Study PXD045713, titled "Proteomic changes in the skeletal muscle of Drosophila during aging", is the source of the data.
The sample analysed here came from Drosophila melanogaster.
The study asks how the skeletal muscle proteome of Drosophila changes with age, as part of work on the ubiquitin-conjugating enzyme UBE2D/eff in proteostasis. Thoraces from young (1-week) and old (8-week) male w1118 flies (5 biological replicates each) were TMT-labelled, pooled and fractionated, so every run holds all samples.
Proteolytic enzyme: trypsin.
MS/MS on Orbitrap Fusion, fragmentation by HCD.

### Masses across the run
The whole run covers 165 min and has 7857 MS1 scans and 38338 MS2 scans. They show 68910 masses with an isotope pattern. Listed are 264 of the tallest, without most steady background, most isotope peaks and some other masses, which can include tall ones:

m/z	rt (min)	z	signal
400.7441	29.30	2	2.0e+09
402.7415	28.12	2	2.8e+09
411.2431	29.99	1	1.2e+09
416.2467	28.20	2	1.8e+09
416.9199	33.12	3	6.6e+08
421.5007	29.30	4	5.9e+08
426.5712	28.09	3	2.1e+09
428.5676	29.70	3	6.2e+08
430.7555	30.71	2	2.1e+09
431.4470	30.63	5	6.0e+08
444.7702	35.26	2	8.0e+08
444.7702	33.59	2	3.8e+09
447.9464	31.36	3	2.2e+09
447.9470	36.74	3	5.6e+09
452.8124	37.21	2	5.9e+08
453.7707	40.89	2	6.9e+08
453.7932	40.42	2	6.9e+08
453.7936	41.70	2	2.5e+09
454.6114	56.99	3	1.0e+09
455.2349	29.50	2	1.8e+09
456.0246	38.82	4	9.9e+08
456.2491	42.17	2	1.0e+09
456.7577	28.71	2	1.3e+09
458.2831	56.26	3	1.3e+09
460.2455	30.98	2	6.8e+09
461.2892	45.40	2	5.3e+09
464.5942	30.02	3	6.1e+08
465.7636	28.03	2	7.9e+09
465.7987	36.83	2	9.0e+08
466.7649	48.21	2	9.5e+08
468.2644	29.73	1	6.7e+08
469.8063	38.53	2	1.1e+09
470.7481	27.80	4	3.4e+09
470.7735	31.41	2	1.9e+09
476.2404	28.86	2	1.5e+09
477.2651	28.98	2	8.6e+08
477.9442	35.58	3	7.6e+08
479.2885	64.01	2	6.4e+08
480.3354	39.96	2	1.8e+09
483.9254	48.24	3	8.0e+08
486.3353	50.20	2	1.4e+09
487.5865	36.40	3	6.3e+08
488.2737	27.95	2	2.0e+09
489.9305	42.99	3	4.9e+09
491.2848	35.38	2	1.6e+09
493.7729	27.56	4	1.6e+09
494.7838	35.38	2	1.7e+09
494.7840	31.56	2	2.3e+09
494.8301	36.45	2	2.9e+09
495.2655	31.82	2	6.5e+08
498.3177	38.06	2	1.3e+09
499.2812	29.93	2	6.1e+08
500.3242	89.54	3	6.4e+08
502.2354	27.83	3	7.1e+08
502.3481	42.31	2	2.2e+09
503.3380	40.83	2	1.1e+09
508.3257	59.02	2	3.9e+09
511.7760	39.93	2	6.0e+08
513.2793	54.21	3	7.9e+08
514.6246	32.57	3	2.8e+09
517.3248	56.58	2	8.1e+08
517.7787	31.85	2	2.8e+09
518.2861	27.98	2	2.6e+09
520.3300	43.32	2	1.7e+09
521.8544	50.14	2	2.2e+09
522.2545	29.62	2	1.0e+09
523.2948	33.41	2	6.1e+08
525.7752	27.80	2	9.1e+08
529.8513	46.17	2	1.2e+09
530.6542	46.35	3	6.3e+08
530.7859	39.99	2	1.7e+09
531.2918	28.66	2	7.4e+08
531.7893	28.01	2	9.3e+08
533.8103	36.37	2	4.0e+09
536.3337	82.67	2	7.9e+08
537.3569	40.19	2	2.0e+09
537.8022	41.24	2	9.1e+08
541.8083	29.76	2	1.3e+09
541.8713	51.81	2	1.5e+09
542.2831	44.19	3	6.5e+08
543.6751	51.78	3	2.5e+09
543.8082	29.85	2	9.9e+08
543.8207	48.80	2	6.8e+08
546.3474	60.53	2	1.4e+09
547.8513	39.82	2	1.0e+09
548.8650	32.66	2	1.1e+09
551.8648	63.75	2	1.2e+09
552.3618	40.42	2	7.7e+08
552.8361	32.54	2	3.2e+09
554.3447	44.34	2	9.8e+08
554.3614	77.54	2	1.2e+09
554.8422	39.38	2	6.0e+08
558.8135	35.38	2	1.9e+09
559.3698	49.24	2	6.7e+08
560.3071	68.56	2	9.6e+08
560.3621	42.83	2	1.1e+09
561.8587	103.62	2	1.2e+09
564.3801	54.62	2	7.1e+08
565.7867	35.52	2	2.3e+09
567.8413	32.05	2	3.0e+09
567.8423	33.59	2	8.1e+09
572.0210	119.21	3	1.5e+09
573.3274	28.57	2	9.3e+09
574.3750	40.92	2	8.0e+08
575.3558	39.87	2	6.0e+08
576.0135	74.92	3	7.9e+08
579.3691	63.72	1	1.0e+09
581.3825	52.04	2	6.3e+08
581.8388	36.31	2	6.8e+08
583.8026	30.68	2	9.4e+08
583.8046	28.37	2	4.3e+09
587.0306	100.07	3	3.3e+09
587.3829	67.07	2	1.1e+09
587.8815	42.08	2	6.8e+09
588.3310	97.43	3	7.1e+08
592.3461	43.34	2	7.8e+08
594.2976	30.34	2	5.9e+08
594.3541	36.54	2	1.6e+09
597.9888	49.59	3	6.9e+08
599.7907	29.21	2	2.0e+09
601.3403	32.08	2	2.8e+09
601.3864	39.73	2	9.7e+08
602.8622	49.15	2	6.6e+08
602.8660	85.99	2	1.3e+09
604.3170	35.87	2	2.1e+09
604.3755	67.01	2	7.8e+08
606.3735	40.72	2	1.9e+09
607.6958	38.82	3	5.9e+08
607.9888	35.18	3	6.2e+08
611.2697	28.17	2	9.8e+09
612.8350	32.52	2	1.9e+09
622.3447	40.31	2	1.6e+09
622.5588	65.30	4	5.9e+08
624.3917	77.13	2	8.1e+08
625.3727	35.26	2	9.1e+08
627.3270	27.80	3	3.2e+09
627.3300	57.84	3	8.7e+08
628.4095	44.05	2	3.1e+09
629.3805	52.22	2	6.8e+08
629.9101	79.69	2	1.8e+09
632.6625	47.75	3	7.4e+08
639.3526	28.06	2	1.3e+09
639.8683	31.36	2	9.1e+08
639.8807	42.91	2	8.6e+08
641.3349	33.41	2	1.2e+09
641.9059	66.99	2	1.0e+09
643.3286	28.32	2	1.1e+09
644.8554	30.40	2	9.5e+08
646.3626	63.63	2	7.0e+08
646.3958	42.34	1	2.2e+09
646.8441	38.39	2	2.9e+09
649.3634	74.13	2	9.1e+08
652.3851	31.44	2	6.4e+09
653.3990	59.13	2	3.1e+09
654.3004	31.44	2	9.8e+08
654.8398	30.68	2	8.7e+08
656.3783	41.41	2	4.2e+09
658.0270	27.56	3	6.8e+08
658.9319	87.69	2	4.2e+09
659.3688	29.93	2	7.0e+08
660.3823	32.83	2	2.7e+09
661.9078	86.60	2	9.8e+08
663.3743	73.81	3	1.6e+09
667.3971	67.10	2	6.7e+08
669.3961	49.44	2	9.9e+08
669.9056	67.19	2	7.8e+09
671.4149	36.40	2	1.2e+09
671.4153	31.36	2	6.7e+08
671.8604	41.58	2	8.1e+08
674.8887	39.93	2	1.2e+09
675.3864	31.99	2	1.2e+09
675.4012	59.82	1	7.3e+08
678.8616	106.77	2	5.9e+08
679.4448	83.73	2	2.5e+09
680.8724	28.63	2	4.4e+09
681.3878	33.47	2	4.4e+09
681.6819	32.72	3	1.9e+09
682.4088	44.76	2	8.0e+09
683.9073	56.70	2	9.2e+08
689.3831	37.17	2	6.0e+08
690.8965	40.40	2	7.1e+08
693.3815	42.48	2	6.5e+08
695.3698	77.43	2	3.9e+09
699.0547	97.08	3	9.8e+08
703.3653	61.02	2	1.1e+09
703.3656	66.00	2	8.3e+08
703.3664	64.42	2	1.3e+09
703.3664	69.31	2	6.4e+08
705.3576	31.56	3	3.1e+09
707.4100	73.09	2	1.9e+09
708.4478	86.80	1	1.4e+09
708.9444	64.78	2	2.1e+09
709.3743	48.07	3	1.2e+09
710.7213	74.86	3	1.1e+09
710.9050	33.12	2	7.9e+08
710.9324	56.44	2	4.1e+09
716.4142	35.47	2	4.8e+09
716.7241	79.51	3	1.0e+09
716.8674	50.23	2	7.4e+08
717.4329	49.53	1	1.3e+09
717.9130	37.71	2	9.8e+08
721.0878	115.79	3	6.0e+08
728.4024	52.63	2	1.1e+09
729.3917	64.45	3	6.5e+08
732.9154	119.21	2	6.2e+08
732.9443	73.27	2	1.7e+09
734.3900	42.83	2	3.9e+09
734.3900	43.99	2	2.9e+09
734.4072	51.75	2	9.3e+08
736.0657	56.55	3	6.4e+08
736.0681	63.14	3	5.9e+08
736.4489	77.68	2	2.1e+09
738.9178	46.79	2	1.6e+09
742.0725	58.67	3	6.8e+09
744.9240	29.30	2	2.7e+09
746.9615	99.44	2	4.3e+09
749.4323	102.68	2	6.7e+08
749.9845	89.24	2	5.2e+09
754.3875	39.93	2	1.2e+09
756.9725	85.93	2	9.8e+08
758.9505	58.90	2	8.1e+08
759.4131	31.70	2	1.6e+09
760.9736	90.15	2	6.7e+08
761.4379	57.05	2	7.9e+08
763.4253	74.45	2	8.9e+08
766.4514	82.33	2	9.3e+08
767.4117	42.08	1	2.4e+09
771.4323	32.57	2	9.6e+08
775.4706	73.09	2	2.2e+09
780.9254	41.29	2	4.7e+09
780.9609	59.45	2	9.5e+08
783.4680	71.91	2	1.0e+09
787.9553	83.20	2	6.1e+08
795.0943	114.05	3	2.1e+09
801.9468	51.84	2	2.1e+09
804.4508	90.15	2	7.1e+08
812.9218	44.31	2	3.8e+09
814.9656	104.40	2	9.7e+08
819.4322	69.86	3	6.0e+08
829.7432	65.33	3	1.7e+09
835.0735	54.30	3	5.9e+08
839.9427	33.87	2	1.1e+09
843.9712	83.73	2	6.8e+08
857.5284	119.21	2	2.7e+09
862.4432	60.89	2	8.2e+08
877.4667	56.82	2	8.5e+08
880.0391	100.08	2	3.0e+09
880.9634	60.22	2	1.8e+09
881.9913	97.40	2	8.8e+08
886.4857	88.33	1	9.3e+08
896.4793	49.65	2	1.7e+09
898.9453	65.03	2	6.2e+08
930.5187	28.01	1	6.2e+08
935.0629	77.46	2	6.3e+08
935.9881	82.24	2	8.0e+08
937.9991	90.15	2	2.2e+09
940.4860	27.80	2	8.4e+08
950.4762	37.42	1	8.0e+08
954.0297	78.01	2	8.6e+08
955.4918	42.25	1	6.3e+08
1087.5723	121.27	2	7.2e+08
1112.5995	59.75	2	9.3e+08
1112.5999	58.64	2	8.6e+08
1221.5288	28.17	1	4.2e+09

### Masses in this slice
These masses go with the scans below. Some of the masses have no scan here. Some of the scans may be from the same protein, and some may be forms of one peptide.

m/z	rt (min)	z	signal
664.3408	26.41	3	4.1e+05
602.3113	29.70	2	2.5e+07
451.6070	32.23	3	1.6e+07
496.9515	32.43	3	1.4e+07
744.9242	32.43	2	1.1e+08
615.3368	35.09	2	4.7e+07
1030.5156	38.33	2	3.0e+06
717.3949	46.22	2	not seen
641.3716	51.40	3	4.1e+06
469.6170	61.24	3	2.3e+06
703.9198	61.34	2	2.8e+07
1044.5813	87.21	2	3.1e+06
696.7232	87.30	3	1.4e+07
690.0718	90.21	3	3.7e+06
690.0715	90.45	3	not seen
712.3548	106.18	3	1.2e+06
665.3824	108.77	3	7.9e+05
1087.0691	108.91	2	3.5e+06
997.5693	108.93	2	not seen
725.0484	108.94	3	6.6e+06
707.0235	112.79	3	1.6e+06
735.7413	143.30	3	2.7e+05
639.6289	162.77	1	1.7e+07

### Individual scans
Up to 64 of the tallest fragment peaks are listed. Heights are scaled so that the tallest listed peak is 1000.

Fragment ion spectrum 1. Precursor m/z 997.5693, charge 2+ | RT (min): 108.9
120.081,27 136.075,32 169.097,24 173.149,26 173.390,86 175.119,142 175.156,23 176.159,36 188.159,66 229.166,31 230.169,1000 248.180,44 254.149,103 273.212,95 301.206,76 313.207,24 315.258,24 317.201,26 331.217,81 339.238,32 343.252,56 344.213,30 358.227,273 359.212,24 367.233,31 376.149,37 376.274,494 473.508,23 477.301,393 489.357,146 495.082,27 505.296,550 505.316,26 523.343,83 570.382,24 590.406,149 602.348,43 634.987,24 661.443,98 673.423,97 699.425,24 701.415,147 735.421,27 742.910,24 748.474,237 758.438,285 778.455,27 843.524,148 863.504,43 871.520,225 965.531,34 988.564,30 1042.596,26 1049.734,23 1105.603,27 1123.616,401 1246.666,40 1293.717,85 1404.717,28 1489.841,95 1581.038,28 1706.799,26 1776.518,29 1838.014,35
Identified fragments:
y1 +K(+229.16): 376.274
y2 +L: 489.357
y3 +T: 590.406
y4 +A: 661.443
y5 +S: 748.474
y6 +D: 863.504
y8 +PY: 1123.616
y10 +GL: 1293.717
y12 +PV: 1489.841
b1 +(+229.16)-A: 301.206
b2 +G: 358.227
b3 +F: 505.296
b4 +P: 602.348
b5 +V: 701.415
b6 +G: 758.438
b7 +L: 871.520
b10 +PYD: 1246.666
y8-18: 1105.603
a1: 273.212
a3: 477.301
a5: 673.423
a7: 843.524
parent-18^2+: 988.564
internal-PVG: 254.149
internal-PVGL: 367.233
internal-PYD: 376.149
imm F: 120.081
imm Y: 136.075
whole tag: 230.169
First choice: (+229.16)-AGFPVGLPYDSATLK(+229.16)
Probability: 99%
Source protein: Neurabin-1 (Spn, M9NFI9)

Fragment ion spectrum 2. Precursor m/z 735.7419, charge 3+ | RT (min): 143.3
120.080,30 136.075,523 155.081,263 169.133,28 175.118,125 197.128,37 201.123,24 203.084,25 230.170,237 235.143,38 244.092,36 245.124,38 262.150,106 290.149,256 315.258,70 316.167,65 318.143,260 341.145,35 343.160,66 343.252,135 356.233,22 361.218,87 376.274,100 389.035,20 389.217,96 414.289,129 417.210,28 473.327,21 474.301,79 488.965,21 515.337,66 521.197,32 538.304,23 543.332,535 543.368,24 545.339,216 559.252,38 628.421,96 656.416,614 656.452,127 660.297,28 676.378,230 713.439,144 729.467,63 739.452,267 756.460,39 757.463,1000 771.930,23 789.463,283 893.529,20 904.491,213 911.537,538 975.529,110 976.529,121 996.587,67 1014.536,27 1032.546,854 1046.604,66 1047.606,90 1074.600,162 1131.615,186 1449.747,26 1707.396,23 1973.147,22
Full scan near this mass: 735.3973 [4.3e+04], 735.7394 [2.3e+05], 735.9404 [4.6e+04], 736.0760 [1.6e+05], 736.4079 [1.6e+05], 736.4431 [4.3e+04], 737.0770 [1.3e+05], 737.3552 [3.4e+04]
Identified fragments:
y1 +R: 175.118
y2 +S: 262.150
y3 +V: 361.218
y4 +L: 474.301
y5 +A: 545.339
y6 +M: 676.378
y7 +L: 789.463
y8 +D: 904.491
y9 +A: 975.529
y10 +G: 1032.546
y11 +V: 1131.615
b1 +(+229.16)-I: 343.252
b2 +A: 414.289
b3 +E: 543.332
b4 +L: 656.416
b5 +T: 757.463
b7 +PG: 911.537
b8 +Y: 1074.600
y2-17: 245.124
y10-18: 1014.536
b5-18: 739.452
b7-18: 893.529
a1: 315.258
a3: 515.337
a4: 628.421
a5: 729.467
a8: 1046.604
internal-PG: 155.081
internal-MA: 203.084
internal-GAD: 244.092
internal-LMA: 316.167
internal-PGY: 318.143
internal-VGAD: 343.160
internal-PGYV: 417.210
imm Y: 136.075
whole tag: 230.170
y9 isotope: 976.529
First choice: (+229.16)-IAELTPGYVGADLMALVSR
Probability: 99%
Source protein: Smallminded, isoform A (smid, Q9VS62)

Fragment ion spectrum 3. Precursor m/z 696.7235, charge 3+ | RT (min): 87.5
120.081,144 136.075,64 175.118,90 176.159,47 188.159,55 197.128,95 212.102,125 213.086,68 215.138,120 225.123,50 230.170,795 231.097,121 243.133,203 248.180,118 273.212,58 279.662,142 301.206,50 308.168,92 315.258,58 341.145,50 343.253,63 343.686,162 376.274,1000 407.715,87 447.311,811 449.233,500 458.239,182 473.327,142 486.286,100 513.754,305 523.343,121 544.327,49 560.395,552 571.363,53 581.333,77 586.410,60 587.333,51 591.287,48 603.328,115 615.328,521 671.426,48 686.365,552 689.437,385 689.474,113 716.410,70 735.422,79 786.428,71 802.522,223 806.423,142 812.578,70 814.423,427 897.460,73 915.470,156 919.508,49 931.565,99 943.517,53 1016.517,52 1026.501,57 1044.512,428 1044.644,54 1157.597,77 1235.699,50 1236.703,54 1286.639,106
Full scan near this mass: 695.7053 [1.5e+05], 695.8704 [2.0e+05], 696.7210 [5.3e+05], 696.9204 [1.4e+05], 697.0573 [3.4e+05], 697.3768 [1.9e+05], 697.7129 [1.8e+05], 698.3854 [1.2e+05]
Identified fragments:
y1 +K(+229.16): 376.274
y2 +A: 447.311
y3 +L: 560.395
y4 +E: 689.437
y5 +L: 802.522
y6 +E: 931.565
y7 +L: 1044.644
b1 +(+229.16)-A: 301.206
b3 +AN: 486.286
b4 +E: 615.328
b5 +A: 686.365
b6 +Q: 814.423
b7 +T: 915.470
b8 +E: 1044.512
b9 +L: 1157.597
b10 +E: 1286.639
y4-18: 671.426
b7-18: 897.460
b8-18: 1026.501
a1: 273.212
a4: 587.333
a6: 786.428
a8: 1016.517
internal-TE-18: 213.086
internal-EL-28: 215.138
internal-EL-18: 225.123
internal-TE: 231.097
internal-EL: 243.133
whole tag: 230.170
First choice: (+229.16)-AANEAQTELELELAK(+229.16)
Probability: 99%
Source protein: Uncharacterized protein, isoform T (10737, B7YZL3)

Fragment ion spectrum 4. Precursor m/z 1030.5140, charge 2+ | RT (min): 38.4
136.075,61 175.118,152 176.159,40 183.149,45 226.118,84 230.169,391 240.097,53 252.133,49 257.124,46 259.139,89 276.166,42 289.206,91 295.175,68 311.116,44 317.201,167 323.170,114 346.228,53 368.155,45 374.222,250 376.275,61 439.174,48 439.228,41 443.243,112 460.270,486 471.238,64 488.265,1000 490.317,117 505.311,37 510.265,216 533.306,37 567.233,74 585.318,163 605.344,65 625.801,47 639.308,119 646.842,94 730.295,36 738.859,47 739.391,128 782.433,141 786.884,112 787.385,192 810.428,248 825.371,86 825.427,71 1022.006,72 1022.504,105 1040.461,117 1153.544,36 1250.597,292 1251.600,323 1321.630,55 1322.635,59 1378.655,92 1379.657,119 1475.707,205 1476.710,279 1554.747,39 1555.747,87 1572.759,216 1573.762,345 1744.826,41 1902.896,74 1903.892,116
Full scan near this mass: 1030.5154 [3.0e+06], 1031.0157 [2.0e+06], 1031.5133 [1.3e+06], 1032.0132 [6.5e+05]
Identified fragments:
y1 +R: 175.118
y2 +T: 276.166
y3 +Y: 439.228
y4 +A: 510.265
y5 +E: 639.308
y7 +GE: 825.371
y9 +SQ: 1040.461
y10 +L: 1153.544
y11 +P: 1250.597
y11^2+: 625.801
y12 +A: 1321.630
y13 +G: 1378.655
y14 +P: 1475.707
y15 +P: 1572.759
y15^2+: 786.884
b1 +(+229.16)-S: 317.201
b2 +G: 374.222
b3 +N: 488.265
b4 +P: 585.318
b6 +PG: 739.391
b7 +A: 810.428
y2-17: 259.139
y15-18: 1554.747
y15-17: 1555.747
b3-17: 471.238
a1: 289.206
a2: 346.228
a3: 460.270
a7: 782.433
parent-17^2+: 1022.006
internal-PGA: 226.118
internal-PPG: 252.133
internal-PPGA: 323.170
internal-PPGAPL: 533.306
imm Y: 136.075
whole tag: 230.169
y15^2+ isotope: 787.385
parent-17^2+ isotope: 1022.504
y11 isotope: 1251.600
y12 isotope: 1322.635
y13 isotope: 1379.657
y14 isotope: 1476.710
y15 isotope: 1573.762
First choice: (+229.16)-SGNPPGAPLSQGEEAYTR
Probability: 99%
Source protein: 3',5'-cyclic-AMP phosphodiesterase, isoform F (dnc, Q8IRU4)

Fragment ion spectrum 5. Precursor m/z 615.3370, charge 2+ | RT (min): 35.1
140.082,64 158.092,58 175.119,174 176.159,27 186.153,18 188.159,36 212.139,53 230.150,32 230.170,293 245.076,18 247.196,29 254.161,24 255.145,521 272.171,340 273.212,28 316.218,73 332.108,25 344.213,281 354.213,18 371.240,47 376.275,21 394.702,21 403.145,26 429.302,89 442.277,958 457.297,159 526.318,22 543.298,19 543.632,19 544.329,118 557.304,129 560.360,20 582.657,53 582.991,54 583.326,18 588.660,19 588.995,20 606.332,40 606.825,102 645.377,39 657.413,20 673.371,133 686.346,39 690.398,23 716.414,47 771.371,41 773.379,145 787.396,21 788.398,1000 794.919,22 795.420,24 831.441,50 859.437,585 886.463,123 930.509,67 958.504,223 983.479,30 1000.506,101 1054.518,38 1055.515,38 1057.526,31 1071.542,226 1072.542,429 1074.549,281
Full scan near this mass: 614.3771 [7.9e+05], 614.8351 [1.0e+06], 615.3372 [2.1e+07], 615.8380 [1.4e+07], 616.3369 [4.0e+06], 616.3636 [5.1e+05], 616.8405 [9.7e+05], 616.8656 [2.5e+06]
Identified fragments:
y1 +R: 175.119
y2 +P: 272.171
y3 +V: 371.240
y4 +A: 442.277
y5 +D: 557.304
y6 +E: 686.346
y7 +S: 773.379
y8 +L: 886.463
b1 +(+229.16)-N: 344.213
b2 +L: 457.297
b3 +S: 544.329
b4 +E: 673.371
b5 +D: 788.398
b6 +A: 859.437
b7 +V: 958.504
y1-17: 158.092
y2-18: 254.161
y2-17: 255.145
y3-17: 354.213
b3-18: 526.318
b5-17: 771.371
a1: 316.218
a2: 429.302
a4: 645.377
a6: 831.441
a7: 930.509
parent-18^2+: 606.332
parent-17^2+: 606.825
internal-ED: 245.076
internal-SED: 332.108
internal-SEDA: 403.145
whole tag: 230.170
First choice: (+229.16)-NLSEDAVPR
Probability: 99%
Source protein: Smallminded, isoform A (smid, Q9VS62)

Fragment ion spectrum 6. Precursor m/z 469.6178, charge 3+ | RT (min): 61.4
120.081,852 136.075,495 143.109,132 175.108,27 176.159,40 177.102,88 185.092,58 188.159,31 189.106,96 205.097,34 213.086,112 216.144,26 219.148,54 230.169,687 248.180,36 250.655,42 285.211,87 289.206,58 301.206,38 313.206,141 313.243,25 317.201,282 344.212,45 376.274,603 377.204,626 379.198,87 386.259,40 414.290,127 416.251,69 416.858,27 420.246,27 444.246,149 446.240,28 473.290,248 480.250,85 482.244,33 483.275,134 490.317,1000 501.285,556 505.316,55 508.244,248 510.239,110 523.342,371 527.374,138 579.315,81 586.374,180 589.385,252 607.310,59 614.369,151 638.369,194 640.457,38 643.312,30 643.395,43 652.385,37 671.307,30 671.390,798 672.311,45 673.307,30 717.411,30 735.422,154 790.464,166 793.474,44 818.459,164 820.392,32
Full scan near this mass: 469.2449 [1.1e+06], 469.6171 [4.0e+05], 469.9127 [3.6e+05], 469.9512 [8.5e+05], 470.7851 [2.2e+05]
Identified fragments:
y1 +K(+229.16): 376.274
y2 +N: 490.317
y3 +V: 589.385
y5 +GF: 793.474
b1 +(+229.16)-S: 317.201
b3 +PS: 501.285
b4 +I: 614.369
b5 +G: 671.390
b6 +F: 818.459
b3-18: 483.275
a1: 289.206
a2: 386.259
a3: 473.290
a4: 586.374
a5: 643.395
a6: 790.464
internal-GF-28: 177.102
internal-PS: 185.092
internal-GF: 205.097
imm F: 120.081
whole tag: 230.169
First choice: (+229.16)-SPSIGFVNK(+229.16)
Probability: 99%
Source protein: Ubiquitin-conjugating enzyme E2 H (UbcE2H, Q7JW03)

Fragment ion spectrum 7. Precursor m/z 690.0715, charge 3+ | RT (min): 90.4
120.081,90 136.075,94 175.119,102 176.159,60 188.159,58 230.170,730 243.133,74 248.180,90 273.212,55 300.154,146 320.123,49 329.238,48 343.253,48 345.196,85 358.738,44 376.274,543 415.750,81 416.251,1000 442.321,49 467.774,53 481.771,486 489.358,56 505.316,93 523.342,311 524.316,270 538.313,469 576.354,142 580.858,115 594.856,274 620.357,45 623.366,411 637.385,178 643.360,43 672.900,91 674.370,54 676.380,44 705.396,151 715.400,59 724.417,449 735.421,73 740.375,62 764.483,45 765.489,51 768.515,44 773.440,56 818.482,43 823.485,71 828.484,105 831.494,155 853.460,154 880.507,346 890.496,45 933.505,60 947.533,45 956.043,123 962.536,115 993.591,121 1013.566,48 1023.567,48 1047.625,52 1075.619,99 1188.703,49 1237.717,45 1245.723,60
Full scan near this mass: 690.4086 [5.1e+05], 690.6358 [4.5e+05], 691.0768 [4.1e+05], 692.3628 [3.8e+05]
Identified fragments:
y1 +K(+229.16): 376.274
y2 +F: 523.342
y3 +N: 637.385
y4 +S: 724.417
y5 +V: 823.485
y6 +G: 880.507
y7 +L: 993.591
y9 +ML: 1237.717
b2^2+ +(+229.16)-K(+229.16)E: 358.738
b3 +D: 831.494
b3^2+: 416.251
b4 +M: 962.536
b4^2+: 481.771
b5 +L: 1075.619
b5^2+: 538.313
b6 +L: 1188.703
b6^2+: 594.856
b7 +G: 1245.723
b7^2+: 623.366
b8^2+ +V: 672.900
b10^2+ +SN: 773.440
y3-17: 620.357
a5: 1047.625
imm F: 120.081
whole tag: 230.170
First choice: (+229.16)-K(+229.16)EDMLLGVSNFK(+229.16)
Probability: 99%
Source protein: Accessory gland protein Acp62F (Acp62F, O46202)

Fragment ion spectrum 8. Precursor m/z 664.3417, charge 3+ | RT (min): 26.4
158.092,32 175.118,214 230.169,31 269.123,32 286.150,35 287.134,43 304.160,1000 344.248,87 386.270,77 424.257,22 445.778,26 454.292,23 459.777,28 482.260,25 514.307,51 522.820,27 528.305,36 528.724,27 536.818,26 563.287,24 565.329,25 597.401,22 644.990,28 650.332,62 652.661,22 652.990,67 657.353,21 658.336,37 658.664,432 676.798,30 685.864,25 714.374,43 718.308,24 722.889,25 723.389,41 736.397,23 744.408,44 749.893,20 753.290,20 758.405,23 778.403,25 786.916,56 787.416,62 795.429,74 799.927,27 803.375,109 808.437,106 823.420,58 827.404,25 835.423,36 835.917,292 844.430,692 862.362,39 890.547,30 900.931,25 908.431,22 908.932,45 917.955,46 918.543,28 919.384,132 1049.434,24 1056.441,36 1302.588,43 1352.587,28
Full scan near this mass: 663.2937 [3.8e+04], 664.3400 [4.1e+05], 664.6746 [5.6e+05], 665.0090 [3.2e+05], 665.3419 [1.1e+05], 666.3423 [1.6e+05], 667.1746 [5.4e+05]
Identified fragments:
y1 +R: 175.118
y2 +E: 304.160
y8: 718.308
y10 +GS: 862.362
y11 +G: 919.384
y12 +H: 1056.441
y12^2+: 528.724
y15 +PQA: 1352.587
y15^2+: 676.798
y17^2+ +PR: 803.375
b1 +(+229.16)-R: 386.270
b7^2+: 536.818
b8^2+ +G: 565.329
b13^2+: 722.889
b14^2+ +A: 758.405
b15^2+ +G: 786.916
b16^2+ +D: 844.430
y1-17: 158.092
y2-18: 286.150
y2-17: 287.134
b5-17^2+: 424.257
b6-17: 918.543
b6-17^2+: 459.777
b7-17^2+: 528.305
b11-17^2+: 657.353
b12-17^2+: 685.864
b13-17^2+: 714.374
b14-17^2+: 749.893
b15-17^2+: 778.403
b16-18^2+: 835.423
b16-17^2+: 835.917
parent-18^3+: 658.336
parent-17^3+: 658.664
whole tag: 230.169
b13^2+ isotope: 723.389
b15^2+ isotope: 787.416
First choice: (+229.16)-RPRPQAHGGSGGGAGDER
Probability: 99%
Source protein: Uncharacterized protein, isoform D (Dmel\CG10874, M9PB06)

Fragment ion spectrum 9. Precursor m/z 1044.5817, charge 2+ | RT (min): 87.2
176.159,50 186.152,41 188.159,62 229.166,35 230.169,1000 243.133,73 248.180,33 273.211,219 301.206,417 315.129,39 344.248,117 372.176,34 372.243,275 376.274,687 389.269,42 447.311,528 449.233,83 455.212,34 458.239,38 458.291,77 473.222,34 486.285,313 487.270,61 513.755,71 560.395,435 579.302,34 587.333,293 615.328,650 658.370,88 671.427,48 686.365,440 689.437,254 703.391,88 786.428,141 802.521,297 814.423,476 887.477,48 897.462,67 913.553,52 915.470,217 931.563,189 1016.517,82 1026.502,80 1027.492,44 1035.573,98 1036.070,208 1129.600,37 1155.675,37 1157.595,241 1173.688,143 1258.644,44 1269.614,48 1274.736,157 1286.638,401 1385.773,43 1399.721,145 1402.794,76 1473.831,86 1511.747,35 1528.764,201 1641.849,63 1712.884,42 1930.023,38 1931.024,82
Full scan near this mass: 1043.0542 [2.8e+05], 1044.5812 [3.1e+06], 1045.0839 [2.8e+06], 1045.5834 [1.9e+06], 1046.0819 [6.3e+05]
The same neutral mass as scan 3, at another charge and at about the same time. Recurring here: that scan's b9, b10, y1, y2, y3, y4, y5 and y6.
Identified fragments:
y1 +K(+229.16): 376.274
y2 +A: 447.311
y3 +L: 560.395
y4 +E: 689.437
y5 +L: 802.521
y6 +E: 931.563
y8 +EL: 1173.688
y9 +T: 1274.736
y10 +Q: 1402.794
y11 +A: 1473.831
b1 +(+229.16)-A: 301.206
b2 +A: 372.243
b3 +N: 486.285
b4 +E: 615.328
b5 +A: 686.365
b6 +Q: 814.423
b7 +T: 915.470
b9 +EL: 1157.595
b10 +E: 1286.638
b11 +L: 1399.721
b12 +E: 1528.764
b13 +L: 1641.849
b14 +A: 1712.884
y4-18: 671.427
y6-18: 913.553
y8-18: 1155.675
y10-17: 1385.773
b7-18: 897.462
b8-18: 1026.502
b8-17: 1027.492
b10-17: 1269.614
b12-17: 1511.747
a1: 273.211
a2: 344.248
a3: 458.291
a4: 587.333
a5: 658.370
a6: 786.428
a7: 887.477
a9: 1129.600
a10: 1258.644
parent-18^2+: 1035.573
parent-17^2+: 1036.070
internal-EL: 243.133
internal-ANE: 315.129
internal-ELE: 372.176
internal-TELE: 473.222
whole tag: 230.169
First choice: (+229.16)-AANEAQTELELELAK(+229.16)
Probability: 99%
Source protein: Uncharacterized protein, isoform T (10737, B7YZL3)

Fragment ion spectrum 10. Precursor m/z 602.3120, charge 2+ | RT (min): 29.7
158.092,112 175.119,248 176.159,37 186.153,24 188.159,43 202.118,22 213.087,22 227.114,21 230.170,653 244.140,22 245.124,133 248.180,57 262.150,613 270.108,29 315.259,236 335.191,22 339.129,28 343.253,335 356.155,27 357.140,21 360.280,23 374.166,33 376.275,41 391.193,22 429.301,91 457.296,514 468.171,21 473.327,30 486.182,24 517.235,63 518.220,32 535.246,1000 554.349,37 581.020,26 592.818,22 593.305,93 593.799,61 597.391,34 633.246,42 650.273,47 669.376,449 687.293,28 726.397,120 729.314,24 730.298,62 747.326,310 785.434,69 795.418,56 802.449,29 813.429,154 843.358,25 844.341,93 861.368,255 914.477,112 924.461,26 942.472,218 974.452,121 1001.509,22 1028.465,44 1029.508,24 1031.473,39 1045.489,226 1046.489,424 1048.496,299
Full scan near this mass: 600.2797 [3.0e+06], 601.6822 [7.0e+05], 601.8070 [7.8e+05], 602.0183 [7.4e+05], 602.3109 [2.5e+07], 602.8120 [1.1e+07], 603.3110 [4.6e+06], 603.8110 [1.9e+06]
Identified fragments:
y1 +R: 175.119
y2 +S: 262.150
y3 +E: 391.193
y5 +GS: 535.246
y6 +D: 650.273
y7 +P: 747.326
y7^2+: 374.166
y8 +N: 861.368
b1 +(+229.16)-L: 343.253
b2 +N: 457.296
b3 +P: 554.349
b4 +D: 669.376
b5 +G: 726.397
b6 +S: 813.429
b7 +E: 942.472
b8 +S: 1029.508
y1-17: 158.092
y2-18: 244.140
y2-17: 245.124
y5-18: 517.235
y5-17: 518.220
y6-17: 633.246
y7-18: 729.314
y7-17: 730.298
y8-18: 843.358
y8-17: 844.341
b6-18: 795.418
b7-18: 924.461
a1: 315.259
a2: 429.301
a6: 785.434
a7: 914.477
a8: 1001.509
parent-18^2+: 593.305
parent-17^2+: 593.799
internal-PD: 213.087
internal-PDG: 270.108
internal-PDGS: 357.140
internal-PDGSE: 486.182
whole tag: 230.170
First choice: (+229.16)-LNPDGSESR
Probability: 99%
Source protein: Neurabin-1 (Spn, M9NFI9)

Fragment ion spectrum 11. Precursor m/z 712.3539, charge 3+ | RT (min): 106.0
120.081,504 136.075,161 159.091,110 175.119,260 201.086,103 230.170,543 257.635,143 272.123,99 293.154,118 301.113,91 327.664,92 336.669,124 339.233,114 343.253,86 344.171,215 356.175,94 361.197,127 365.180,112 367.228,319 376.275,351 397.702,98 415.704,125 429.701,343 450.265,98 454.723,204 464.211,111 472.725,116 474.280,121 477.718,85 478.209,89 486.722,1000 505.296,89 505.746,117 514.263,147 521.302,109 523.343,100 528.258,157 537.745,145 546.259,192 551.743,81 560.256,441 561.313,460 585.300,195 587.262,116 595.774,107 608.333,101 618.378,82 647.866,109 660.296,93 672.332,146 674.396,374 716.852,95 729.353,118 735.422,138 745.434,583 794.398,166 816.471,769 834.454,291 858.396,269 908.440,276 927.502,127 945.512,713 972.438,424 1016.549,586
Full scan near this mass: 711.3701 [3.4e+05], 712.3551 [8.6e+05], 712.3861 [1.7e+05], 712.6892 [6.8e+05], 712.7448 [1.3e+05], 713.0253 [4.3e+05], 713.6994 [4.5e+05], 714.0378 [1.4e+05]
Identified fragments:
y1 +R: 175.119
y2 +W: 361.197
y3 +L: 474.280
y4 +S: 561.313
y5 +L: 674.396
y6 +A: 745.434
y7 +A: 816.471
y8 +E: 945.512
y9 +A: 1016.549
b1 +(+229.16)-H: 367.228
b2 +M(+15.99): 514.263
b2^2+: 257.635
b3 +A: 585.300
b3^2+: 293.154
b4 +S: 672.332
b4^2+: 336.669
b5 +G: 729.353
b5^2+: 365.180
b6 +E: 858.396
b6^2+: 429.701
b7 +N: 972.438
b7^2+: 486.722
b8^2+ +F: 560.256
b9^2+ +A: 595.774
b10^2+ +E: 660.296
y2-17: 344.171
y8-18: 927.502
b2-64: 450.265
b3-64: 521.302
b4-64: 608.333
b4-18^2+: 327.664
b5-18^2+: 356.175
b6-64: 794.398
b7-64: 908.440
b7-18^2+: 477.718
b7-17^2+: 478.209
b8-17^2+: 551.743
b9-17^2+: 587.262
a1: 339.233
internal-AE: 201.086
internal-AEA: 272.123
internal-GEN: 301.113
imm F: 120.081
imm W: 159.091
whole tag: 230.170
First choice: (+229.16)-HM(+15.99)ASGENFAEAALSLWR
Probability: 99%
Source protein: Betaine-homocysteine S-methyltransferase (Bhmt, Q9VJ31)

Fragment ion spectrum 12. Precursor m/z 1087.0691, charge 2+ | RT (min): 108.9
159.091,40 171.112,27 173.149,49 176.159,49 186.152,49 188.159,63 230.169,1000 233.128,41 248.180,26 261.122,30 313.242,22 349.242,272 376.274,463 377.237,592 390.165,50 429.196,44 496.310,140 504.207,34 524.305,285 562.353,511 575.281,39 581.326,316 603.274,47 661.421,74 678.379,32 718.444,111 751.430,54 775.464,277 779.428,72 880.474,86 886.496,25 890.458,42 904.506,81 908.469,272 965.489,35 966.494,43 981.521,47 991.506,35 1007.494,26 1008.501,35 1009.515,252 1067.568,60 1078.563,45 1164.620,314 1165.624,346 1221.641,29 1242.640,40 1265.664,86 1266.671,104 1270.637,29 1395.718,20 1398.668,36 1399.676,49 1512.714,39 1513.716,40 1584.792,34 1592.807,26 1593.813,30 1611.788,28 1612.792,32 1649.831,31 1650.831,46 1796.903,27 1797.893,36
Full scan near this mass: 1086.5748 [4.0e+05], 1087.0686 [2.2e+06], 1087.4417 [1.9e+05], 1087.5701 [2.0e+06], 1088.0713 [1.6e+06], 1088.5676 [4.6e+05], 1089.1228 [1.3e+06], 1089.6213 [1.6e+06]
Identified fragments:
y1 +K(+229.16): 376.274
y2 +W: 562.353
y3 +V: 661.421
y4 +G: 718.444
y5 +G: 775.464
y6 +E: 904.506
y7 +Y: 1067.568
y8 +P: 1164.620
y9 +T: 1265.664
y12 +PTE: 1592.807
y13 +G: 1649.831
y14 +F: 1796.903
b1 +(+229.16)-F: 377.237
b2 +F: 524.305
b3 +G: 581.326
b4 +P: 678.379
b5 +T: 779.428
b6 +E: 908.469
b7 +T: 1009.515
b10 +PYE: 1398.668
b12 +GG: 1512.714
b13 +V: 1611.788
y6-18: 886.496
b6-18: 890.458
b7-18: 991.506
a1: 349.242
a2: 496.310
a5: 751.430
a6: 880.474
a7: 981.521
parent-17^2+: 1078.563
internal-PY-28: 233.128
internal-PY: 261.122
internal-PYE: 390.165
internal-PTET: 429.196
internal-PYEGG: 504.207
internal-PYEGGV: 603.274
imm W: 159.091
whole tag: 230.169
y8 isotope: 1165.624
y9 isotope: 1266.671
b10 isotope: 1399.676
b12 isotope: 1513.716
y12 isotope: 1593.813
b13 isotope: 1612.792
y13 isotope: 1650.831
y14 isotope: 1797.893
First choice: (+229.16)-FFGPTETPYEGGVWK(+229.16)
Probability: 99%
Source protein: Ubiquitin-conjugating enzyme E2 H (UbcE2H, Q7JW03)

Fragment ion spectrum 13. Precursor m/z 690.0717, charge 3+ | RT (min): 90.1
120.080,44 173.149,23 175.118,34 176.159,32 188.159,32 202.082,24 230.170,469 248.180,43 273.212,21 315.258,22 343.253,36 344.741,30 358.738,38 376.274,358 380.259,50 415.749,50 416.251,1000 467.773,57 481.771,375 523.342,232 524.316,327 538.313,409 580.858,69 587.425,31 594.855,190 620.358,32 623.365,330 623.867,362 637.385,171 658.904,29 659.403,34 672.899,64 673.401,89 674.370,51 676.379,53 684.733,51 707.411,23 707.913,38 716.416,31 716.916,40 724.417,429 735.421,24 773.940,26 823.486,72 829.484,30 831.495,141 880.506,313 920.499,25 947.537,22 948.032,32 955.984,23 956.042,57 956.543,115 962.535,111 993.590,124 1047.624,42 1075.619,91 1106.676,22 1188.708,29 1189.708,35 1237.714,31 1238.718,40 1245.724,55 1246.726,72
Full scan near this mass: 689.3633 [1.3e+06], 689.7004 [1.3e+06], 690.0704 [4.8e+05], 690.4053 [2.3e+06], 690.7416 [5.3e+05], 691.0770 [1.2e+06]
Same precursor as scan 7 and at about the same time. Recurring here: that scan's y1, y2, y3, y4, y5, y6, y7 and y9.
Identified fragments:
y1 +K(+229.16): 376.274
y2 +F: 523.342
y3 +N: 637.385
y4 +S: 724.417
y5 +V: 823.486
y6 +G: 880.506
y7 +L: 993.590
y8 +L: 1106.676
y9 +M: 1237.714
b1 +(+229.16)-K(+229.16): 587.425
b2^2+ +E: 358.738
b3 +D: 831.495
b3^2+: 416.251
b4 +M: 962.535
b4^2+: 481.771
b5 +L: 1075.619
b5^2+: 538.313
b6 +L: 1188.708
b6^2+: 594.855
b7 +G: 1245.724
b7^2+: 623.365
b8^2+ +V: 672.899
b9^2+ +S: 716.416
y3-17: 620.358
b9-18^2+: 707.411
a5: 1047.624
internal-SN: 202.082
imm F: 120.080
whole tag: 230.170
b7^2+ isotope: 623.867
b8^2+ isotope: 673.401
b9-18^2+ isotope: 707.913
b9^2+ isotope: 716.916
b6 isotope: 1189.708
y9 isotope: 1238.718
b7 isotope: 1246.726
First choice: (+229.16)-K(+229.16)EDMLLGVSNFK(+229.16)
Probability: 99%
Source protein: Accessory gland protein Acp62F (Acp62F, O46202)

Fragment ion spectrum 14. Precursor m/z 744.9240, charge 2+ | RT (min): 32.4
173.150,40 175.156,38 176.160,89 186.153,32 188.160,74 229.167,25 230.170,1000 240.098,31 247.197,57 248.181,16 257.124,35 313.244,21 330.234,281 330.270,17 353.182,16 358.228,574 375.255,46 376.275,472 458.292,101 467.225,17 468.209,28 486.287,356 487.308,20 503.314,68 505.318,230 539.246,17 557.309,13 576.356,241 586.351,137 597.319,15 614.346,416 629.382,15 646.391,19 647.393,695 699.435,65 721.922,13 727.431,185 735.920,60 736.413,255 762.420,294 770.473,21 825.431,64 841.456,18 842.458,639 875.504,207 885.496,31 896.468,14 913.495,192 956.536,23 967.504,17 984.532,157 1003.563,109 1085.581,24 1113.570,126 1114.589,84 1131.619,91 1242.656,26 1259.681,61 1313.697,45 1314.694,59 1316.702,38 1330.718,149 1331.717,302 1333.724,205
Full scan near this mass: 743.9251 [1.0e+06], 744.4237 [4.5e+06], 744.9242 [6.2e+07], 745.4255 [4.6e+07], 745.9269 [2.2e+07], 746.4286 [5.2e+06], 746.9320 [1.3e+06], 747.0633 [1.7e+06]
Identified fragments:
y1 +K(+229.16): 376.275
y2 +E: 505.318
y3 +A: 576.356
y4 +A: 647.393
y5 +D: 762.420
y6 +L: 875.504
y7 +Q: 1003.563
y8 +Q: 1131.619
b1 +(+229.16)-Q: 358.228
b2 +Q: 486.287
b3 +Q: 614.346
b4 +L: 727.431
b5 +D: 842.458
b6 +A: 913.495
b7 +A: 984.532
b8 +E: 1113.570
y2-18: 487.308
y4-18: 629.382
y8-17: 1114.589
y8-18^2+: 557.309
b3-17: 597.319
b5-17: 825.431
b6-17: 896.468
b7-17: 967.504
a1: 330.234
a2: 458.292
a3: 586.351
a4: 699.435
a6: 885.496
a7: 956.536
a8: 1085.581
parent-18^2+: 735.920
parent-17^2+: 736.413
internal-QQ: 257.124
whole tag: 230.170
First choice: (+229.16)-QQQLDAAEK(+229.16)
Probability: 99%
Source protein: GH02734p (CG32039-RA, B9EQT3)

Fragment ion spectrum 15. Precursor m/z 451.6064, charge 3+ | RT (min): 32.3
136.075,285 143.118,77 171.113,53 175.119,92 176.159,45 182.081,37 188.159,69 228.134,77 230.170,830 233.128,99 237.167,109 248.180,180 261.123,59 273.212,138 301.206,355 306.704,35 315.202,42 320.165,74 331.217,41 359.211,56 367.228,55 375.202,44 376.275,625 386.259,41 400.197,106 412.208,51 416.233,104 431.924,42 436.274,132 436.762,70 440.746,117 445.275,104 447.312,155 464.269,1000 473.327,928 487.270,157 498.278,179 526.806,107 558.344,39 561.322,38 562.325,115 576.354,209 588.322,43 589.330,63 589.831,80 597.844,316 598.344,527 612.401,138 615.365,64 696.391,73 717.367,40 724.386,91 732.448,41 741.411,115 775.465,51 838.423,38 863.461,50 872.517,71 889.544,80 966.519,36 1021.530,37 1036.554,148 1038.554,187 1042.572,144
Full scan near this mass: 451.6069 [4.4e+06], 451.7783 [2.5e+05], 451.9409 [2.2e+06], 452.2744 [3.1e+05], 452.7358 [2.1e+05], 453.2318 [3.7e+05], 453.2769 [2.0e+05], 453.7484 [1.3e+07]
Identified fragments:
y1 +K(+229.16): 376.275
y2 +P: 473.327
y2^2+: 237.167
y5 +PYR: 889.544
y5^2+: 445.275
y6^2+ +Y: 526.806
b1 +(+229.16)-A: 301.206
b2 +Y: 464.269
b3 +P: 561.322
b4 +Y: 724.386
b5^2+ +R: 440.746
y3-17: 612.401
y3-17^2+: 306.704
y4-17: 775.465
y5-17: 872.517
y5-17^2+: 436.762
b5-17: 863.461
a1: 273.212
a2: 436.274
a4: 696.391
internal-YP-28: 233.128
internal-YP: 261.123
imm Y: 136.075
whole tag: 230.170
First choice: (+229.16)-AYPYRPK(+229.16)
Probability: 99%
Source protein: RE39480p (CG12926, Q8SXZ7)

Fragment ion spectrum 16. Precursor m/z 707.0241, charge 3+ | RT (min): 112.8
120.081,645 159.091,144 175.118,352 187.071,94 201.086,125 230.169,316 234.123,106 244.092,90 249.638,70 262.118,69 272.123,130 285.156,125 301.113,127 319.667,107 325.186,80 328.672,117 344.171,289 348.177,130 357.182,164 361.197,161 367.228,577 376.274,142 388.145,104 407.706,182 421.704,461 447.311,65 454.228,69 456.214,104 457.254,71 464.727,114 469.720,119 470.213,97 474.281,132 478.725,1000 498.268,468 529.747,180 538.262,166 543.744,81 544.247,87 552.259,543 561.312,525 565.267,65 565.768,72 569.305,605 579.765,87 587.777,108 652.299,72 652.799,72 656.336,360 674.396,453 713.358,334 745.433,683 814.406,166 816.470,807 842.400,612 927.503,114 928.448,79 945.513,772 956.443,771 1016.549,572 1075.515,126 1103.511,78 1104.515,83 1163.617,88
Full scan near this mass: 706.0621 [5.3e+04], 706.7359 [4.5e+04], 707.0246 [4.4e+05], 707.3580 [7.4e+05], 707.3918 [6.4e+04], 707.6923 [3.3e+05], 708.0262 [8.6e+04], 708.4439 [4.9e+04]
Relative to scan 11, this peptide measures about 15.99 Da lighter. Recurring here: that scan's y2, y3, y4, y5, y6, y7, y8 and y9. Moved by the same mass, divided by the ion's charge: scan 11's b2 to 498.268, b2^2+ to 249.638, b3 to 569.305, b3^2+ to 285.156, b4 to 656.336.
Identified fragments:
y1 +R: 175.118
y2 +W: 361.197
y3 +L: 474.281
y4 +S: 561.312
y5 +L: 674.396
y6 +A: 745.433
y7 +A: 816.470
y8 +E: 945.513
y9 +A: 1016.549
y10 +F: 1163.617
b1 +(+229.16)-H: 367.228
b2 +M: 498.268
b2^2+: 249.638
b3 +A: 569.305
b3^2+: 285.156
b4 +S: 656.336
b4^2+: 328.672
b5 +G: 713.358
b5^2+: 357.182
b6 +E: 842.400
b6^2+: 421.704
b7 +N: 956.443
b7^2+: 478.725
b8 +F: 1103.511
b8^2+: 552.259
b9^2+ +A: 587.777
b10^2+ +E: 652.299
y2-17: 344.171
y3-17: 457.254
y8-18: 927.503
b4-18^2+: 319.667
b5-18^2+: 348.177
b7-18^2+: 469.720
b7-17^2+: 470.213
b8-17^2+: 543.744
a6: 814.406
a7: 928.448
a8: 1075.515
internal-GE: 187.071
internal-AE: 201.086
internal-NF-28: 234.123
internal-EN: 244.092
internal-NF: 262.118
internal-AEA: 272.123
internal-GEN: 301.113
internal-SGEN: 388.145
imm F: 120.081
imm W: 159.091
whole tag: 230.169
b8-17^2+ isotope: 544.247
b10^2+ isotope: 652.799
b8 isotope: 1104.515
First choice: (+229.16)-HMASGENFAEAALSLWR
Probability: 99%
Source protein: Betaine-homocysteine S-methyltransferase (Bhmt, Q9VJ31)

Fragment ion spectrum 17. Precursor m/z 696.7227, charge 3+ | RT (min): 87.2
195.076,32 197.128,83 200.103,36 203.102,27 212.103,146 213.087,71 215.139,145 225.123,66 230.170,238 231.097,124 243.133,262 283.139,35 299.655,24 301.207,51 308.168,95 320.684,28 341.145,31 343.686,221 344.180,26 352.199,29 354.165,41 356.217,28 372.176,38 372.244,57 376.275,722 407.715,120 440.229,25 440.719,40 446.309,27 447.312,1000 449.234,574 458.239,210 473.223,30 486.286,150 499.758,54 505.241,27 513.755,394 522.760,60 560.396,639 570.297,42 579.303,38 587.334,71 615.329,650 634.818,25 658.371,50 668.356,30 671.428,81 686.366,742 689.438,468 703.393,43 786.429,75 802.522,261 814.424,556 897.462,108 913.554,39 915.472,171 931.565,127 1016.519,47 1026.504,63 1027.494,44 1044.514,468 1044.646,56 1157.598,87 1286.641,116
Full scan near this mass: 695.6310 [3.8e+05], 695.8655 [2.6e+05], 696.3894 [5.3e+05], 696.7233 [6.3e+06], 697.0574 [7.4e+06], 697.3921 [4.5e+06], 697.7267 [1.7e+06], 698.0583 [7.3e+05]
Same precursor as scan 3 and at about the same time. Recurring here: that scan's b10, y1, y2, y3, y4, y5, y6 and y7.
Identified fragments:
y1 +K(+229.16): 376.275
y2 +A: 447.312
y3 +L: 560.396
y4 +E: 689.438
y5 +L: 802.522
y6 +E: 931.565
y7 +L: 1044.646
b1 +(+229.16)-A: 301.207
b2 +A: 372.244
b3 +N: 486.286
b4 +E: 615.329
b5 +A: 686.366
b6 +Q: 814.424
b7 +T: 915.472
b8 +E: 1044.514
b9 +L: 1157.598
b10 +E: 1286.641
y4-18: 671.428
y6-18: 913.554
b5-18: 668.356
b7-18: 897.462
b8-18: 1026.504
b8-17: 1027.494
a4: 587.334
a5: 658.371
a6: 786.429
a8: 1016.519
internal-AQ: 200.103
internal-TE-28: 203.102
internal-TE-18: 213.087
internal-EL-28: 215.139
internal-EL-18: 225.123
internal-TE: 231.097
internal-EL: 243.133
internal-TEL: 344.180
internal-ELE-18: 354.165
internal-LEL: 356.217
internal-ELE: 372.176
internal-TELE: 473.223
whole tag: 230.170
First choice: (+229.16)-AANEAQTELELELAK(+229.16)
Probability: 99%
Source protein: Uncharacterized protein, isoform T (10737, B7YZL3)

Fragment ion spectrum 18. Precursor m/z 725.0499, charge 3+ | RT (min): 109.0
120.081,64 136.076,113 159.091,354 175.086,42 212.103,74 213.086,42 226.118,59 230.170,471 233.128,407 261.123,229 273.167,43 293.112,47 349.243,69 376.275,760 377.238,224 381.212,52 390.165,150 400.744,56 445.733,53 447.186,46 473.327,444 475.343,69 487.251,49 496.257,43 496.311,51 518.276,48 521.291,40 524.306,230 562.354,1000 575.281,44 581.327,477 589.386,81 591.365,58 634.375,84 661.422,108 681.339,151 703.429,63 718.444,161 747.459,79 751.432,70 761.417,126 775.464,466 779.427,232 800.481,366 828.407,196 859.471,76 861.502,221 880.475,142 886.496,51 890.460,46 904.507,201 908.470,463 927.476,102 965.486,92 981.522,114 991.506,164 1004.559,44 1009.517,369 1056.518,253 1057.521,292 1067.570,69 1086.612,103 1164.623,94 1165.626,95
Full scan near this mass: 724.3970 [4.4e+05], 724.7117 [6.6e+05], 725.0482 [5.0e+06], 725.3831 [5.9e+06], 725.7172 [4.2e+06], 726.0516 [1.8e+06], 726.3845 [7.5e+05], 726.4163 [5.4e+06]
The same neutral mass as scan 12, at another charge and at about the same time. The peaks in common include scan 12's y1, y2, y3, y4, y5, y6, y7 and y8.
Identified fragments:
y1 +K(+229.16): 376.275
y2 +W: 562.354
y3 +V: 661.422
y4 +G: 718.444
y5 +G: 775.464
y6 +E: 904.507
y7 +Y: 1067.570
y8 +P: 1164.623
b1 +(+229.16)-F: 377.238
b2 +F: 524.306
b3 +G: 581.327
b5 +PT: 779.427
b6 +E: 908.470
b7 +T: 1009.517
y2-17^2+: 273.167
y6-18: 886.496
b5-18: 761.417
b6-18: 890.460
b7-18: 991.506
a1: 349.243
a2: 496.311
a5: 751.432
a6: 880.475
a7: 981.522
internal-PY-28: 233.128
internal-PY: 261.123
internal-YE: 293.112
internal-PYE: 390.165
internal-PYEG: 447.186
imm F: 120.081
imm Y: 136.076
imm W: 159.091
whole tag: 230.170
y8 isotope: 1165.626
First choice: (+229.16)-FFGPTETPYEGGVWK(+229.16)
Probability: 99%
Source protein: Ubiquitin-conjugating enzyme E2 H (UbcE2H, Q7JW03)

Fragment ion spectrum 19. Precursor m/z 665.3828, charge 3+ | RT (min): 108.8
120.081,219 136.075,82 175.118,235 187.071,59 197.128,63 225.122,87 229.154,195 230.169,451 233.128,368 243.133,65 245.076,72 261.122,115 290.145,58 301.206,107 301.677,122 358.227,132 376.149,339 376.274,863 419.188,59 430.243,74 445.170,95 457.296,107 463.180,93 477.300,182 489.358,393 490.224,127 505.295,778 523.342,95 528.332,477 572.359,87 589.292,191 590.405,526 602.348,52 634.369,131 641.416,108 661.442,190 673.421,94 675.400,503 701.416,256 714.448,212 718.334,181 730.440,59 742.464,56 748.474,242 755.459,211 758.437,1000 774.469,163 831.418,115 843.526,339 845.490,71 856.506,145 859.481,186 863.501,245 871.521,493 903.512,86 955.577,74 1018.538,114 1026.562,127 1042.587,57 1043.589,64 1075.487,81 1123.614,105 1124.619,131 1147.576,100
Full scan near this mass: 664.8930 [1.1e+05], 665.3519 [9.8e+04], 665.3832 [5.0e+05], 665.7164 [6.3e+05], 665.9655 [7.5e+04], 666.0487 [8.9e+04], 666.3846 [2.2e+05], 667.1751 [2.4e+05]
The same neutral mass as scan 1, at another charge and at about the same time. Recurring here: that scan's b7, y1, y2, y3, y4, y5, y6 and y8.
Identified fragments:
y1 +K(+229.16): 376.274
y2 +L: 489.358
y3 +T: 590.405
y4 +A: 661.442
y5 +S: 748.474
y6 +D: 863.501
y7 +Y: 1026.562
y8 +P: 1123.614
b1 +(+229.16)-A: 301.206
b2 +G: 358.227
b3 +F: 505.295
b4 +P: 602.348
b5 +V: 701.416
b6 +G: 758.437
b7 +L: 871.521
y6-18: 845.490
a3: 477.300
a5: 673.421
a6: 730.440
a7: 843.526
internal-PV: 197.128
internal-PY-28: 233.128
internal-PY: 261.122
internal-PYD: 376.149
internal-PYDS: 463.180
imm F: 120.081
imm Y: 136.075
whole tag: 230.169
y8 isotope: 1124.619
First choice: (+229.16)-AGFPVGLPYDSATLK(+229.16)
Probability: 99%
Source protein: Neurabin-1 (Spn, M9NFI9)

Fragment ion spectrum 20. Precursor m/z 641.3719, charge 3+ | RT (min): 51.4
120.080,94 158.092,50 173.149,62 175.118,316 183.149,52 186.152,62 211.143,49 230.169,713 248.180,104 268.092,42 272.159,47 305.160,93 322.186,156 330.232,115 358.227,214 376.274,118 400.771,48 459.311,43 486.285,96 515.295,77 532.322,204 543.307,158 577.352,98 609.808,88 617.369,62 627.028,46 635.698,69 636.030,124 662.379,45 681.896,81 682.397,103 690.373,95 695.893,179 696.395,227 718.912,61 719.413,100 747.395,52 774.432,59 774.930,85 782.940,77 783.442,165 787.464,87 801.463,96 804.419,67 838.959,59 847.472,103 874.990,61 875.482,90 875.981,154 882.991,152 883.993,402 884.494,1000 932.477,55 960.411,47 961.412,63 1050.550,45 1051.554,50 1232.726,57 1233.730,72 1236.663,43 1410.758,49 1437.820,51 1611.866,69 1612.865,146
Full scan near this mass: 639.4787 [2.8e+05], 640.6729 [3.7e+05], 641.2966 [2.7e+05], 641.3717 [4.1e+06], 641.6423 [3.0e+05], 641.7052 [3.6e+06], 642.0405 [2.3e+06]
Identified fragments:
y1 +R: 175.118
y2 +F: 322.186
y4 +PI: 532.322
y9: 1232.726
y11^2+ +GF: 718.912
y12^2+ +Q: 782.940
b1 +(+229.16)-Q: 358.227
b2 +Q: 486.285
b3 +G: 543.307
b4 +F: 690.373
b5 +G: 747.395
b6 +G: 804.419
b7 +Q: 932.477
b9^2+ +TK(+229.16): 695.893
y1-17: 158.092
y2-17: 305.160
y4-17: 515.295
y12-17^2+: 774.432
a1: 330.232
a4: 662.379
parent-17^3+: 635.698
imm F: 120.080
whole tag: 230.169
parent-17^3+ isotope: 636.030
b9^2+ isotope: 696.395
y11^2+ isotope: 719.413
y12-17^2+ isotope: 774.930
y9 isotope: 1233.730
First choice: (+229.16)-QQGFGGQTK(+229.16)PIFR
Probability: 99%
Source protein: IP15820p (Q29QX9)

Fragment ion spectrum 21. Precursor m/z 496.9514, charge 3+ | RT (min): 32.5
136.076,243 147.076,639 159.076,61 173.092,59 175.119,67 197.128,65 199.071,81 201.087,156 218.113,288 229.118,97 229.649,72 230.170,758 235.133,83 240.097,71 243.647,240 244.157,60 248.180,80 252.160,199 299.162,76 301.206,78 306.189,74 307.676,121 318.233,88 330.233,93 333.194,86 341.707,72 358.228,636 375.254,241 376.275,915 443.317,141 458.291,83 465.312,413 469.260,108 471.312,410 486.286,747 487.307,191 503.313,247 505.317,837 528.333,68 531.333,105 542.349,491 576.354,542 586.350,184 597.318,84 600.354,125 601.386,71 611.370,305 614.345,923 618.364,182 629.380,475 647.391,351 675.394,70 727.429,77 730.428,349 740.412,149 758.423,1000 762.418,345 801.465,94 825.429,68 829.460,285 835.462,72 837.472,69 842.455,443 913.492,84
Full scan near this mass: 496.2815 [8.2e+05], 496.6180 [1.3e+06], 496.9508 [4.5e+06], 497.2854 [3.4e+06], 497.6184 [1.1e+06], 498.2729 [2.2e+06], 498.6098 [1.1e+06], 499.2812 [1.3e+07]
Same neutral mass as scan 14, at another charge and at about the same time. Shared peaks include scan 14's b4, b5, b6, y1, y2, y3, y4 and y5.
Identified fragments:
y1 +K(+229.16): 376.275
y2 +E: 505.317
y3 +A: 576.354
y4 +A: 647.391
y5 +D: 762.418
b1 +(+229.16)-Q: 358.228
b2 +Q: 486.286
b3 +Q: 614.345
b4 +L: 727.429
b5 +D: 842.455
b6 +A: 913.492
y2-18: 487.307
y2-18^2+: 244.157
y4-18: 629.380
b2-17: 469.260
b3-17: 597.318
b5-17: 825.429
a1: 330.233
a2: 458.291
a3: 586.350
internal-AE-28: 173.092
internal-AE: 201.087
internal-LD: 229.118
whole tag: 230.170
First choice: (+229.16)-QQQLDAAEK(+229.16)
Probability: 99%
Source protein: GH02734p (CG32039-RA, B9EQT3)

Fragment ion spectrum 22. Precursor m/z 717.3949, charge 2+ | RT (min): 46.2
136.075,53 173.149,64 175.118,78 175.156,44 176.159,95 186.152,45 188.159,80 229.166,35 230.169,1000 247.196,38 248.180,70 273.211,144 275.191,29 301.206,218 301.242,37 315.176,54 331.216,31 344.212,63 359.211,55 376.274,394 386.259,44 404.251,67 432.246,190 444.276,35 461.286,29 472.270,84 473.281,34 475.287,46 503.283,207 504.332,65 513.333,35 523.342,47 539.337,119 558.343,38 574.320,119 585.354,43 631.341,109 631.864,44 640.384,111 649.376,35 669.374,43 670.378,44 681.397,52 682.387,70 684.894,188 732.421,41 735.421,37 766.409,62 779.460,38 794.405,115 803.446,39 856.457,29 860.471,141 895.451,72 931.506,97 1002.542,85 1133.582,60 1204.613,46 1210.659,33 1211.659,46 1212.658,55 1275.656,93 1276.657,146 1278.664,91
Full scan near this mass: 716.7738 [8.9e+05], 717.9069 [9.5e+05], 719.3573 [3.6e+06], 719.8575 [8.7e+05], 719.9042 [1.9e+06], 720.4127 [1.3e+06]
Identified fragments:
y1 +K(+229.16): 376.274
y2 +Y: 539.337
y3 +T: 640.384
y4 +Y: 803.446
y5 +G: 860.471
y6 +A: 931.506
y7 +A: 1002.542
y8 +M: 1133.582
b1 +(+229.16)-A: 301.206
b2 +M: 432.246
b3 +A: 503.283
b4 +A: 574.320
b5 +G: 631.341
b6 +Y: 794.405
b7 +T: 895.451
a1: 273.211
a2: 404.251
a3: 475.287
a6: 766.409
imm Y: 136.075
whole tag: 230.169
First choice: (+229.16)-AMAAGYTYK(+229.16)
Probability: 99%
Source protein: Neurabin-1 (Spn, M9NFI9)

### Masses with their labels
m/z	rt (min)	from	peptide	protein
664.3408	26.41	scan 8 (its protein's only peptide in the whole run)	(+229.16)-RPRPQAHGGSGGGAGDER	Uncharacterized protein, isoform D (M9PB06) (rests on one peptide)
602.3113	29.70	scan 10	(+229.16)-LNPDGSESR	Spn
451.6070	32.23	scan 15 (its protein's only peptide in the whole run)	(+229.16)-AYPYRPK(+229.16)	RE39480p (Q8SXZ7) (rests on one peptide)
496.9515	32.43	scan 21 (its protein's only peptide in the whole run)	(+229.16)-QQQLDAAEK(+229.16)	GH02734p (B9EQT3) (rests on one peptide)
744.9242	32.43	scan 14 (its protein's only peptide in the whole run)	(+229.16)-QQQLDAAEK(+229.16)	GH02734p (B9EQT3) (rests on one peptide)
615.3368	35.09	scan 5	(+229.16)-NLSEDAVPR	smid
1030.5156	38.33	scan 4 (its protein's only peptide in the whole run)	(+229.16)-SGNPPGAPLSQGEEAYTR	dnc (rests on one peptide)
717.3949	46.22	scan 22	(+229.16)-AMAAGYTYK(+229.16)	Spn
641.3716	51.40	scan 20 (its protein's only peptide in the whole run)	(+229.16)-QQGFGGQTK(+229.16)PIFR	IP15820p (Q29QX9) (rests on one peptide)
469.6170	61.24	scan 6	(+229.16)-SPSIGFVNK(+229.16)	UbcE2H
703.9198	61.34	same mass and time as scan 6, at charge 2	(+229.16)-SPSIGFVNK(+229.16)	UbcE2H
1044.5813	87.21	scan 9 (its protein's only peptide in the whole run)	(+229.16)-AANEAQTELELELAK(+229.16)	Uncharacterized protein, isoform T (B7YZL3) (rests on one peptide)
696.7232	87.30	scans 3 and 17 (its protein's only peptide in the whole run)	(+229.16)-AANEAQTELELELAK(+229.16)	Uncharacterized protein, isoform T (B7YZL3) (rests on one peptide)
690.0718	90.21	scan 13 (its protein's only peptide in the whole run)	(+229.16)-K(+229.16)EDMLLGVSNFK(+229.16)	Acp62F (rests on one peptide)
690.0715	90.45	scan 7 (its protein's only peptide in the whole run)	(+229.16)-K(+229.16)EDMLLGVSNFK(+229.16)	Acp62F (rests on one peptide)
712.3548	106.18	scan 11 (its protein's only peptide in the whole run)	(+229.16)-HM(+15.99)ASGENFAEAALSLWR	Bhmt (rests on one peptide)
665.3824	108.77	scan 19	(+229.16)-AGFPVGLPYDSATLK(+229.16)	Spn
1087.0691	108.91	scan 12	(+229.16)-FFGPTETPYEGGVWK(+229.16)	UbcE2H
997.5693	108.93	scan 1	(+229.16)-AGFPVGLPYDSATLK(+229.16)	Spn
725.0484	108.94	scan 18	(+229.16)-FFGPTETPYEGGVWK(+229.16)	UbcE2H
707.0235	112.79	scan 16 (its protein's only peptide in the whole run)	(+229.16)-HMASGENFAEAALSLWR	Bhmt (rests on one peptide)
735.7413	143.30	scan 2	(+229.16)-IAELTPGYVGADLMALVSR	smid
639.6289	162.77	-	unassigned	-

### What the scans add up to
- Scans 1, 10, 19 and 22: 3 peptides of Neurabin-1 (Spn, M9NFI9). These scans cover residues 602-610, 1566-1580 and 2041-2049 of its 2148 residues.
- Scans 2 and 5: 2 peptides of Smallminded, isoform A (smid, Q9VS62). These scans cover residues 203-211 and 448-466 of its 944 residues.
- Scans 6, 12 and 18: 2 peptides of Ubiquitin-conjugating enzyme E2 H (UbcE2H, Q7JW03). These scans cover residues 38-52 and 65-73 of its 183 residues.